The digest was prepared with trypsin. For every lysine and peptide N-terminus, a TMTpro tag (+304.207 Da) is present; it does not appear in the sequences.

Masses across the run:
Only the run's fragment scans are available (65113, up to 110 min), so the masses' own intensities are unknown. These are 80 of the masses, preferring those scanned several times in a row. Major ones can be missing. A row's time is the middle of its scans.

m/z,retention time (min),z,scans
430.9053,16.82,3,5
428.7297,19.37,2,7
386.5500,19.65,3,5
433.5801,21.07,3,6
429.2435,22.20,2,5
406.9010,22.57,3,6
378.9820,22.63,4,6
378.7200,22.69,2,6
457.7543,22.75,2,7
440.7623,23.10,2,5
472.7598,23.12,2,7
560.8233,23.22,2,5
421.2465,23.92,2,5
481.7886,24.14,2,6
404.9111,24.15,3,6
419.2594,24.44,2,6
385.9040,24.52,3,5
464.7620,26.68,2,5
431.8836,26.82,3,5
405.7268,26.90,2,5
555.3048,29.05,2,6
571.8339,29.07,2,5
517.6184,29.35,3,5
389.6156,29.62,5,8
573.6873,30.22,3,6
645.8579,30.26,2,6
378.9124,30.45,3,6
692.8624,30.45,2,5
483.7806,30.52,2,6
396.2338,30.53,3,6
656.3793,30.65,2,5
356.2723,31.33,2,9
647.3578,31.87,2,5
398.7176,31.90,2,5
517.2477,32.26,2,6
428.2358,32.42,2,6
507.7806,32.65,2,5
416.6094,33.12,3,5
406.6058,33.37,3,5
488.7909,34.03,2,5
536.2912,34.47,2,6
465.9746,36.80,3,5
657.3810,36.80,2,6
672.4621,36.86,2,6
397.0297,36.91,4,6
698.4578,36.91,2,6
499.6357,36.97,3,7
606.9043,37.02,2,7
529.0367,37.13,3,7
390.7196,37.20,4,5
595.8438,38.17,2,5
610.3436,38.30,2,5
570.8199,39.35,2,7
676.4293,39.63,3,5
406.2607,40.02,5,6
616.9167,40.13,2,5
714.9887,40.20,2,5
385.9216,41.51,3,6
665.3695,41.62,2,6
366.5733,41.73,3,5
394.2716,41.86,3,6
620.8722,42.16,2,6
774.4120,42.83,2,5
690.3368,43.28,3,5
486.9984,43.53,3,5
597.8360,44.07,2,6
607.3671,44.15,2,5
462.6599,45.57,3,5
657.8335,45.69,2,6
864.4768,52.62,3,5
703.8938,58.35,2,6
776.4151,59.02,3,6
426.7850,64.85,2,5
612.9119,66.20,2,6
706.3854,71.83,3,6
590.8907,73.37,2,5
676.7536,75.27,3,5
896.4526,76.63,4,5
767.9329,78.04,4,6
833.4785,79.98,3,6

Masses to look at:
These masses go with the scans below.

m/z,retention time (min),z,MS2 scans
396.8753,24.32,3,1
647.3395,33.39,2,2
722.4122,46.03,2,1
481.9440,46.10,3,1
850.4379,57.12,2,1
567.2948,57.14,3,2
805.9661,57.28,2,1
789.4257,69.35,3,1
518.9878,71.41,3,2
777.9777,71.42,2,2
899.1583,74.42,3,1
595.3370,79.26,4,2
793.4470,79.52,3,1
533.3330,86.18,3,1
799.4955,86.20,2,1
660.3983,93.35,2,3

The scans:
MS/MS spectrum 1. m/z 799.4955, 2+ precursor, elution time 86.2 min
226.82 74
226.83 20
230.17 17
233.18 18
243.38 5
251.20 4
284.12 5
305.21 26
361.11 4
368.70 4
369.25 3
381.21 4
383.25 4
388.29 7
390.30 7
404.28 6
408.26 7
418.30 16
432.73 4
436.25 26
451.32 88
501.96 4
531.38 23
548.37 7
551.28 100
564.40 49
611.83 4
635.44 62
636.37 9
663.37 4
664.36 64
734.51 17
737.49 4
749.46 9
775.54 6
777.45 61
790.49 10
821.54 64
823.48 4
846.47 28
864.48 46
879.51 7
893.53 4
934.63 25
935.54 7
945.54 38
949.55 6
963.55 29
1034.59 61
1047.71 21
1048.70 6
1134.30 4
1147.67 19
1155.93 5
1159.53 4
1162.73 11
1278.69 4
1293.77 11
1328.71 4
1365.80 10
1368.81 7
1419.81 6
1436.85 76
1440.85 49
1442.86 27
Peak identities: 451.32 -> y1 | 564.40 -> y2 | 635.44 -> y3 | 734.51 -> y4 | 821.54 -> y5 | 934.63 -> y6 | 1047.71 -> y7 | 1162.73 -> y8 | 436.25 -> b1 | 551.28 -> b2 | 664.36 -> b3 | 777.45 -> b4 | 864.48 -> b5 | 963.55 -> b6 | 1034.59 -> b7 | 1147.67 -> b8 | 846.47 -> b5-H2O | 945.54 -> b6-H2O | 408.26 -> a1 | 636.37 -> a3 | 749.46 -> a4 | 790.49 -> precursor-H2O++ | 305.21 -> tag ion
Peptide call: MDIISVALK, probability 99%

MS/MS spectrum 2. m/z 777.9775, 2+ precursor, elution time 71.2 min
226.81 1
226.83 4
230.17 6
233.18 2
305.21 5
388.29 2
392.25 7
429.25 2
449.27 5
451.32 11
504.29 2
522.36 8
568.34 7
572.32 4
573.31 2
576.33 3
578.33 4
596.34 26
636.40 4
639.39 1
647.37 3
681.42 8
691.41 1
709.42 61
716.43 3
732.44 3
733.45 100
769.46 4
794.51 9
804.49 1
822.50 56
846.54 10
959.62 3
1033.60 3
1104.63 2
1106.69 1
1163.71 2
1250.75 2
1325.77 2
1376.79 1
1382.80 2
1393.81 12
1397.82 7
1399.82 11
Peak identities: 451.32 -> y1 | 522.36 -> y2 | 636.40 -> y3 | 733.45 -> y4 | 846.54 -> y5 | 959.62 -> y6 | 1106.69 -> y7 | 1163.71 -> y8 | 392.25 -> b1 | 449.27 -> b2 | 596.34 -> b3 | 709.42 -> b4 | 822.50 -> b5 | 1033.60 -> b7 | 1104.63 -> b8 | 716.43 -> y4-NH3 | 691.41 -> b4-H2O | 804.49 -> b5-H2O | 568.34 -> a3 | 681.42 -> a4 | 794.51 -> a5 | 769.46 -> precursor-NH3++ | 305.21 -> tag ion
Peptide call: SGFLIPNAK, probability 99%

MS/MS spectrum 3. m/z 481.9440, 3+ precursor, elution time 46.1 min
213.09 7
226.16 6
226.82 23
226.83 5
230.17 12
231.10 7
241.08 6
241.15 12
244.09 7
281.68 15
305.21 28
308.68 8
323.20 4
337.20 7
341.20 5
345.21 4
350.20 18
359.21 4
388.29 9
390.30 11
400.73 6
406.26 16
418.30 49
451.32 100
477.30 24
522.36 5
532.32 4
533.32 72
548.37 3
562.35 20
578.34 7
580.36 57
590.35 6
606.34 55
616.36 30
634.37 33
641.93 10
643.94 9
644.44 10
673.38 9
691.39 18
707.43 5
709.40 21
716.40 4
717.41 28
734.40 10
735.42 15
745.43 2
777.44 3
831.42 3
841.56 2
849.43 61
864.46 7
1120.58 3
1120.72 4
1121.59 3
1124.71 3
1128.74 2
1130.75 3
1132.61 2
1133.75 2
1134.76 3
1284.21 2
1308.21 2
Peak identities: 451.32 -> y1 | 226.16 -> y1++ | 580.36 -> y2 | 709.40 -> y3 | 418.30 -> b1 | 533.32 -> b2 | 634.37 -> b3 | 735.42 -> b4 | 864.46 -> b5 | 562.35 -> y2-H2O | 281.68 -> y2-H2O++ | 691.39 -> y3-H2O | 616.36 -> b3-H2O | 717.41 -> b4-H2O | 390.30 -> a1 | 707.43 -> a4 | 213.09 -> internal-TE-H2O | 231.10 -> internal-TE | 305.21 -> tag ion
Peptide call: IDTTEEK, probability 98%

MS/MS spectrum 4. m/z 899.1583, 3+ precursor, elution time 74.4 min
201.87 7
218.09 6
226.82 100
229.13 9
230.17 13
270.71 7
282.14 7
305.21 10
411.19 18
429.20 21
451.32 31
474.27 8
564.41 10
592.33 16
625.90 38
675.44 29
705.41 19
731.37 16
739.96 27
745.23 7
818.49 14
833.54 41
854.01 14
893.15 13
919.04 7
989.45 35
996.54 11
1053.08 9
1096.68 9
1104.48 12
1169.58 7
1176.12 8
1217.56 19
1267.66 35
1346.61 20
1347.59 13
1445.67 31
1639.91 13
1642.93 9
Peak identities: 474.27 -> y4 | 731.37 -> y7 | 989.45 -> y9 | 1104.48 -> y10 | 1217.56 -> y11 | 1346.61 -> y12 | 1445.67 -> y13 | 592.33 -> b3 | 705.41 -> b4 | 818.49 -> b5 | 625.90 -> b6++ | 675.44 -> b7++ | 739.96 -> b8++ | 854.01 -> b10++ | 1176.12 -> b16++ | 229.13 -> y2-NH3 | 893.15 -> precursor-H2O+++ | 429.20 -> internal-AEEV | 305.21 -> tag ion
Peptide call: SAEILKVEIDEEGAEEVAR, probability 99%

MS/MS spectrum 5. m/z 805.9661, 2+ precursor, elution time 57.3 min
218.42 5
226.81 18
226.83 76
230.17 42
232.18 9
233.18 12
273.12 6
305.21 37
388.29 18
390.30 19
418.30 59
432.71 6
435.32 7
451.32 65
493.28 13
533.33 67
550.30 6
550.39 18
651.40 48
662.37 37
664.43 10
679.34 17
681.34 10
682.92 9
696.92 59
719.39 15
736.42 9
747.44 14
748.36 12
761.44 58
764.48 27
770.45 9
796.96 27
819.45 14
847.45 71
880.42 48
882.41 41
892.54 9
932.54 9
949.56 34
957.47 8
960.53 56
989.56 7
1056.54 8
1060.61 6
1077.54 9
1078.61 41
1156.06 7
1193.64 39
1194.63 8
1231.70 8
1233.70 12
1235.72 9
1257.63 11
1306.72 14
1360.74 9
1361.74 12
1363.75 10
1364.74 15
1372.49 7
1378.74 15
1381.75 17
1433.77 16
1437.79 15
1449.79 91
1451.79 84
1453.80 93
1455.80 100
Peak identities: 651.40 -> y3 | 764.48 -> y4 | 892.54 -> y5 | 949.56 -> y6 | 1078.61 -> y7 | 1193.64 -> y8 | 418.30 -> b1 | 533.33 -> b2 | 662.37 -> b3 | 719.39 -> b4 | 847.45 -> b5 | 960.53 -> b6 | 696.92 -> b7++ | 761.44 -> b8++ | 932.54 -> y6-NH3 | 390.30 -> a1 | 819.45 -> a5 | 796.96 -> precursor-H2O++ | 305.21 -> tag ion
Peptide call: LDEGQLKEA, probability 99%

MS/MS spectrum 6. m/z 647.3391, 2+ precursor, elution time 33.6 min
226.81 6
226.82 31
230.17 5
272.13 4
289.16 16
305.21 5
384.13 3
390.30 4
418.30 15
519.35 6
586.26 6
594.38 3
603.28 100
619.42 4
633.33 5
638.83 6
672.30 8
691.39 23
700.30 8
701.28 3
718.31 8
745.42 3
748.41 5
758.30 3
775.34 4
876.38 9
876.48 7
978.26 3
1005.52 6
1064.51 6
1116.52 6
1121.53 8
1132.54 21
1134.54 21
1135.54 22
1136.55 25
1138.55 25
Peak identities: 289.16 -> y2 | 603.28 -> y5 | 718.31 -> y6 | 775.34 -> y7 | 876.38 -> y8 | 418.30 -> b1 | 519.35 -> b2 | 691.39 -> b4 | 748.41 -> b5 | 876.48 -> b6 | 1005.52 -> b7 | 272.13 -> y2-NH3 | 586.26 -> y5-NH3 | 700.30 -> y6-H2O | 701.28 -> y6-NH3 | 758.30 -> y7-NH3 | 390.30 -> a1 | 638.83 -> precursor-NH3++ | 305.21 -> tag ion
Peptide call: LTGN[+0.9840]GQENR, probability 99%

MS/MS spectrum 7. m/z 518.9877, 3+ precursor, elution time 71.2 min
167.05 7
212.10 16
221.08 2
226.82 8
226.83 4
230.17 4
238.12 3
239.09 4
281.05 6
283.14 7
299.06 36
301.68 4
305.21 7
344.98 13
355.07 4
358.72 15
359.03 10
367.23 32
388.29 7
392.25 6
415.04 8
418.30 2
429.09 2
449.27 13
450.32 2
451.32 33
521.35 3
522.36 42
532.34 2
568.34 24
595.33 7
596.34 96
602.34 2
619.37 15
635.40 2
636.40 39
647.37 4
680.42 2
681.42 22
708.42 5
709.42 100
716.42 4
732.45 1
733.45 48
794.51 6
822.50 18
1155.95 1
The same neutral mass as scan 2, at another charge and at about the same time. The peaks in common include scan 2's b2, b3, b4, b5, y1, y2, y3 and y4.
Peak identities: 451.32 -> y1 | 522.36 -> y2 | 636.40 -> y3 | 733.45 -> y4 | 367.23 -> y4++ | 392.25 -> b1 | 449.27 -> b2 | 596.34 -> b3 | 709.42 -> b4 | 822.50 -> b5 | 619.37 -> y3-NH3 | 716.42 -> y4-NH3 | 358.72 -> y4-NH3++ | 568.34 -> a3 | 681.42 -> a4 | 794.51 -> a5 | 212.10 -> internal-PN | 283.14 -> internal-PNA | 305.21 -> tag ion
Peptide call: SGFLIPNAK, probability 99%

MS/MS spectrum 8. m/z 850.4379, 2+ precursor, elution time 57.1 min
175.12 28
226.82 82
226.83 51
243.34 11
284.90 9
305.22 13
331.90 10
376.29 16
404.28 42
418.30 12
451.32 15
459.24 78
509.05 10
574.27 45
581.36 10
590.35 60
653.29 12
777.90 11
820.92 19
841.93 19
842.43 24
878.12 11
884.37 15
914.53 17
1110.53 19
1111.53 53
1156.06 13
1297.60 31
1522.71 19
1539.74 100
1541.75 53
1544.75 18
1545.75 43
Peak identities: 175.12 -> y1 | 459.24 -> y3 | 574.27 -> y4 | 1110.53 -> y9 | 404.28 -> b1 | 590.35 -> b3 | 914.53 -> b6 | 376.29 -> a1 | 841.93 -> precursor-NH3++ | 305.22 -> tag ion | 842.43 -> precursor-NH3++ isotope
Peptide call: VGEPLNPDDFHR, probability 99%

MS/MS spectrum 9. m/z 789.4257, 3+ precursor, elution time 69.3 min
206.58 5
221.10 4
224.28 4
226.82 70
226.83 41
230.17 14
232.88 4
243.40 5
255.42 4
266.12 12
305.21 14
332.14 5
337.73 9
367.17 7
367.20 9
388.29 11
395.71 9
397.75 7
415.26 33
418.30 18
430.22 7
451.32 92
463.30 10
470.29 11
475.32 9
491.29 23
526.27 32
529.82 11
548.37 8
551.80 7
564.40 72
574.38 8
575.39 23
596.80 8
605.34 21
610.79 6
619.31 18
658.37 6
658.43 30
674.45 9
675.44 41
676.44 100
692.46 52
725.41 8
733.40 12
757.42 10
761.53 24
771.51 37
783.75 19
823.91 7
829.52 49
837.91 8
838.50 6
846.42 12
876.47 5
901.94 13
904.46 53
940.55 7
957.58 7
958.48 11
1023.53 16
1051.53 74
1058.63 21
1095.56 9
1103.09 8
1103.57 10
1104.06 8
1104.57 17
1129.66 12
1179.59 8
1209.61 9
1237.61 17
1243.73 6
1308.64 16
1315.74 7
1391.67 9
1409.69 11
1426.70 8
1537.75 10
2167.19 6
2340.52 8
Peak identities: 451.32 -> y1 | 564.40 -> y2 | 692.46 -> y3 | 829.52 -> y4 | 415.26 -> y4++ | 957.58 -> y5 | 1058.63 -> y6 | 529.82 -> y6++ | 1129.66 -> y7 | 1315.74 -> y8 | 658.37 -> y8++ | 491.29 -> b1 | 605.34 -> b2 | 733.40 -> b3 | 904.46 -> b5 | 1051.53 -> b6 | 1237.61 -> b7 | 1308.64 -> b8 | 1409.69 -> b9 | 1537.75 -> b10 | 837.91 -> b11++ | 901.94 -> b12++ | 958.48 -> b13++ | 674.45 -> y3-H2O | 675.44 -> y3-NH3 | 940.55 -> y5-NH3 | 1391.67 -> b9-H2O | 463.30 -> a1 | 1023.53 -> a6 | 1209.61 -> a7 | 783.75 -> precursor-NH3+++ | 266.12 -> internal-QH | 367.17 -> internal-TQH | 305.21 -> tag ion
Peptide call: WNQGNFWATQHQIK, probability 99%

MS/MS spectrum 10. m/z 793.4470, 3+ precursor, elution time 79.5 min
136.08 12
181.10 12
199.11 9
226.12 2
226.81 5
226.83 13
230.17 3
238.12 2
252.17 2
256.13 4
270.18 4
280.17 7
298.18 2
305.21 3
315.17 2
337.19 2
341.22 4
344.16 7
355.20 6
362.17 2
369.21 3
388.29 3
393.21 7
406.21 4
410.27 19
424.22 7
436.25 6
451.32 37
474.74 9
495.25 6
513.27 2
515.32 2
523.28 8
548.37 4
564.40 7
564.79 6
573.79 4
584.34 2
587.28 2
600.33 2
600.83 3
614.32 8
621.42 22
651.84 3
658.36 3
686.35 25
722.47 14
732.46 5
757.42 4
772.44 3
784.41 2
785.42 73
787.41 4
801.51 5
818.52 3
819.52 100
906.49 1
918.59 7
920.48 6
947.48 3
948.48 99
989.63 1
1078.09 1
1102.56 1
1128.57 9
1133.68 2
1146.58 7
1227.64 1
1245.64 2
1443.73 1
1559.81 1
Peak identities: 451.32 -> y1 | 564.40 -> y2 | 621.42 -> y3 | 722.47 -> y4 | 819.52 -> y5 | 410.27 -> y5++ | 918.59 -> y6 | 989.63 -> y7 | 1133.68 -> y9 | 436.25 -> b1 | 523.28 -> b2 | 686.35 -> b3 | 785.42 -> b4 | 948.48 -> b5 | 1146.58 -> b7 | 1245.64 -> b8 | 1559.81 -> b12 | 801.51 -> y5-H2O | 1128.57 -> b7-H2O | 1227.64 -> b8-H2O | 658.36 -> a3 | 757.42 -> a4 | 920.48 -> a5 | 181.10 -> internal-PT-H2O | 199.11 -> internal-PT | 238.12 -> internal-PTG-H2O | 256.13 -> internal-PTG | 280.17 -> internal-PTV-H2O | 298.18 -> internal-PTV | 315.17 -> internal-VGSA | 344.16 -> internal-YPT-H2O | 355.20 -> internal-PTVG | 362.17 -> internal-YPT | 369.21 -> internal-AVPT | 513.27 -> internal-PTVGSA | 136.08 -> Imm-Y | 305.21 -> tag ion
Peptide call: MSYVYPTVGSAVPTGIK, probability 99%

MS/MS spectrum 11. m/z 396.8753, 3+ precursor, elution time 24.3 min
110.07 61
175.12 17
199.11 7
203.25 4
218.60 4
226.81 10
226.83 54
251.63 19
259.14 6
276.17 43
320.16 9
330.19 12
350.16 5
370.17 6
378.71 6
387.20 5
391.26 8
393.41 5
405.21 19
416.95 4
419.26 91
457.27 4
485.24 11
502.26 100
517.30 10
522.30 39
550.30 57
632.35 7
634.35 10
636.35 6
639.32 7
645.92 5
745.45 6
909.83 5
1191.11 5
Peak identities: 175.12 -> y1 | 276.17 -> y2 | 405.21 -> y3 | 502.26 -> y4 | 251.63 -> y4++ | 639.32 -> y5 | 320.16 -> y5++ | 419.26 -> b1 | 550.30 -> b2 | 259.14 -> y2-NH3 | 387.20 -> y3-H2O | 485.24 -> y4-NH3 | 391.26 -> a1 | 522.30 -> a2 | 110.07 -> Imm-H
Peptide call: NMHPETR, probability 99%

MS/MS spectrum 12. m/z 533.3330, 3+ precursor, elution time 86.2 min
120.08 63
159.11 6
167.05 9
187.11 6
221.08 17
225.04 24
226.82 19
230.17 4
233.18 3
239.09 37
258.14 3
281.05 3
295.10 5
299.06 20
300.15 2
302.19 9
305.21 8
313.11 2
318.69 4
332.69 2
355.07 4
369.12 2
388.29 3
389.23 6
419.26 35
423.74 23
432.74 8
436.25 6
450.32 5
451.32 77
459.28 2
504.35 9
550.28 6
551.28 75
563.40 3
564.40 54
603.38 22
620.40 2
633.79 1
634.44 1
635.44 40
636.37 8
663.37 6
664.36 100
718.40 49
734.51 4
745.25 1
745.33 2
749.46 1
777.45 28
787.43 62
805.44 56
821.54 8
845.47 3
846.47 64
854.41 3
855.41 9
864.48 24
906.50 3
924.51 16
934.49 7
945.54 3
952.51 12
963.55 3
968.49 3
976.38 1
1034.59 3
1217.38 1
The same neutral mass as scan 1, in a different charge state and at about the same time. The peaks in common include scan 1's b5, b6, b7, y1, y2, y3, y4 and y5.
Peak identities: 451.32 -> y1 | 564.40 -> y2 | 635.44 -> y3 | 734.51 -> y4 | 821.54 -> y5 | 436.25 -> b1 | 551.28 -> b2 | 664.36 -> b3 | 777.45 -> b4 | 864.48 -> b5 | 963.55 -> b6 | 1034.59 -> b7 | 846.47 -> b5-H2O | 945.54 -> b6-H2O | 636.37 -> a3 | 749.46 -> a4 | 159.11 -> internal-SV-CO | 187.11 -> internal-SV | 258.14 -> internal-SVA | 305.21 -> tag ion
Peptide call: MDIISVALK, probability 99%

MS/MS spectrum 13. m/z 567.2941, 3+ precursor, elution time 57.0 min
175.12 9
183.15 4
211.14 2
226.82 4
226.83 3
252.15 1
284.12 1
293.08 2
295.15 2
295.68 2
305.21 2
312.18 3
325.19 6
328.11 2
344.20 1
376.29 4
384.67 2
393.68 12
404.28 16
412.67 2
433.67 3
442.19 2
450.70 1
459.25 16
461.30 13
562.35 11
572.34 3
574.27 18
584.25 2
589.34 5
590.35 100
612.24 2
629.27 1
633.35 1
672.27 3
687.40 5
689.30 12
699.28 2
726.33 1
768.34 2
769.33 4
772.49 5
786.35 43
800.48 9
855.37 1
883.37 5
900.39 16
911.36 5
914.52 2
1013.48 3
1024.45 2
Same neutral mass as scan 8, in a different charge state and at about the same time. Recurring here: scan 8's b1, b3, b6, y1, y3 and y4.
Peak identities: 175.12 -> y1 | 312.18 -> y2 | 459.25 -> y3 | 574.27 -> y4 | 689.30 -> y5 | 786.35 -> y6 | 393.68 -> y6++ | 900.39 -> y7 | 450.70 -> y7++ | 1013.48 -> y8 | 404.28 -> b1 | 461.30 -> b2 | 590.35 -> b3 | 687.40 -> b4 | 800.48 -> b5 | 914.52 -> b6 | 295.15 -> y2-NH3 | 672.27 -> y5-NH3 | 768.34 -> y6-H2O | 769.33 -> y6-NH3 | 384.67 -> y6-H2O++ | 883.37 -> y7-NH3 | 442.19 -> y7-NH3++ | 572.34 -> b3-H2O | 376.29 -> a1 | 562.35 -> a3 | 772.49 -> a5 | 183.15 -> internal-PL-CO | 211.14 -> internal-PL | 284.12 -> internal-GEP | 325.19 -> internal-PLN | 328.11 -> internal-PDD | 612.24 -> internal-PDDFH | 305.21 -> tag ion
Peptide call: VGEPLNPDDFHR, probability 99%

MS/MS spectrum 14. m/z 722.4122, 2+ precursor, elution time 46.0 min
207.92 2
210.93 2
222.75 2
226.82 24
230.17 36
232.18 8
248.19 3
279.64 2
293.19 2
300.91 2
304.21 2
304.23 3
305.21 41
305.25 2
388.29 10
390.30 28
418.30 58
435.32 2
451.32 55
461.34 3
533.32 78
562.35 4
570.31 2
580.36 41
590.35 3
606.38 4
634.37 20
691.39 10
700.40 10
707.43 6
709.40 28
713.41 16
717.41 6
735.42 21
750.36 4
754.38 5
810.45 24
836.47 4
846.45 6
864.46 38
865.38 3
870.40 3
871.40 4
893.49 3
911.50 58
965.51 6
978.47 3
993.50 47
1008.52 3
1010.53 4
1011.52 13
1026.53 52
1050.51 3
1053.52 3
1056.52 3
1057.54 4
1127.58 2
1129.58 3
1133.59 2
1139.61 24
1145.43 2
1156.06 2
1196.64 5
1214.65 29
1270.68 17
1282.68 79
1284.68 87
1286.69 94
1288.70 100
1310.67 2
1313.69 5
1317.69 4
Same neutral mass as scan 3, at another charge and at about the same time. The peaks in common include that scan's b1, b2, b3, b4, b5, y1, y2 and y3.
Peak identities: 451.32 -> y1 | 580.36 -> y2 | 709.40 -> y3 | 810.45 -> y4 | 911.50 -> y5 | 1026.53 -> y6 | 418.30 -> b1 | 533.32 -> b2 | 634.37 -> b3 | 735.42 -> b4 | 864.46 -> b5 | 993.50 -> b6 | 562.35 -> y2-H2O | 691.39 -> y3-H2O | 893.49 -> y5-H2O | 1008.52 -> y6-H2O | 717.41 -> b4-H2O | 846.45 -> b5-H2O | 390.30 -> a1 | 606.38 -> a3 | 707.43 -> a4 | 836.47 -> a5 | 965.51 -> a6 | 713.41 -> precursor-H2O++ | 305.21 -> tag ion
Peptide call: IDTTEEK, probability 99%

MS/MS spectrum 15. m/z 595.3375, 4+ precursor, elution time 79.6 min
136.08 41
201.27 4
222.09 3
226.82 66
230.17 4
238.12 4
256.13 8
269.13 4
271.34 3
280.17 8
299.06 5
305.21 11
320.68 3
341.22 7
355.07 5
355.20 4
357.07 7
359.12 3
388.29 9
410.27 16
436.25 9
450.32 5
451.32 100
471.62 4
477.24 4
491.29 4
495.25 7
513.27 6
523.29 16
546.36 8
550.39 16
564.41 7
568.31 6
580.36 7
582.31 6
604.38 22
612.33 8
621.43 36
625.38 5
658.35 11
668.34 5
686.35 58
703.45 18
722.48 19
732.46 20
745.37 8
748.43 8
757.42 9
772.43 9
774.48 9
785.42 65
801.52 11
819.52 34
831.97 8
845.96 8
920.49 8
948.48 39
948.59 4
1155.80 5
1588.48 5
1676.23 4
Same neutral mass as scan 10, in a different charge state and at about the same time. Shared peaks include that scan's b4, b5, y1, y2, y3, y4, y5 and y5++.
Peak identities: 451.32 -> y1 | 564.41 -> y2 | 621.43 -> y3 | 722.48 -> y4 | 819.52 -> y5 | 410.27 -> y5++ | 436.25 -> b1 | 523.29 -> b2 | 686.35 -> b3 | 785.42 -> b4 | 948.48 -> b5 | 801.52 -> y5-H2O | 668.34 -> b3-H2O | 658.35 -> a3 | 757.42 -> a4 | 920.49 -> a5 | 238.12 -> internal-PTG-H2O | 256.13 -> internal-PTG | 355.20 -> internal-PTVG | 513.27 -> internal-PTVGSA | 136.08 -> Imm-Y | 305.21 -> tag ion
Peptide call: MSYVYPTVGSAVPTGIK, probability 99%

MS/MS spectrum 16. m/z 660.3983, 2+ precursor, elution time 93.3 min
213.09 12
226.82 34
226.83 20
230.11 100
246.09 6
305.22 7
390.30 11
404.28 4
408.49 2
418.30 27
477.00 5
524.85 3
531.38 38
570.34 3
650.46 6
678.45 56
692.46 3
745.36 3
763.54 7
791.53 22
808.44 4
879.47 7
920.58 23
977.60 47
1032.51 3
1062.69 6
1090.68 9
Peak identities: 230.11 -> y2 | 418.30 -> b1 | 531.38 -> b2 | 678.45 -> b3 | 791.53 -> b4 | 920.58 -> b5 | 977.60 -> b6 | 1090.68 -> b7 | 213.09 -> y2-NH3 | 390.30 -> a1 | 650.46 -> a3 | 763.54 -> a4 | 1062.69 -> a7 | 305.22 -> tag ion
Peptide call: ILFLEGLPN, probability 95% or ILFLEGIPN, probability 5%

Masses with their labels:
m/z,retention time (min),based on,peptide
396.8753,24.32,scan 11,NMHPETR
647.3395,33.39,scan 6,LTGN[+0.9840]GQENR
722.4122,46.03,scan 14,IDTTEEK
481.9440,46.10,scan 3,IDTTEEK
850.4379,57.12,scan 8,VGEPLNPDDFHR
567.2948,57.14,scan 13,VGEPLNPDDFHR
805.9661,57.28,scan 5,LDEGQLKEA
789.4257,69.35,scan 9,WNQGNFWATQHQIK
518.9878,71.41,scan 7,SGFLIPNAK
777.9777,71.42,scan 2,SGFLIPNAK
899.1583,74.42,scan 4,SAEILKVEIDEEGAEEVAR
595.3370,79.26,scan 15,MSYVYPTVGSAVPTGIK
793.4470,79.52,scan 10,MSYVYPTVGSAVPTGIK
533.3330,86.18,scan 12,MDIISVALK
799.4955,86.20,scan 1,MDIISVALK
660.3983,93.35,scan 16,ILFLEGLPN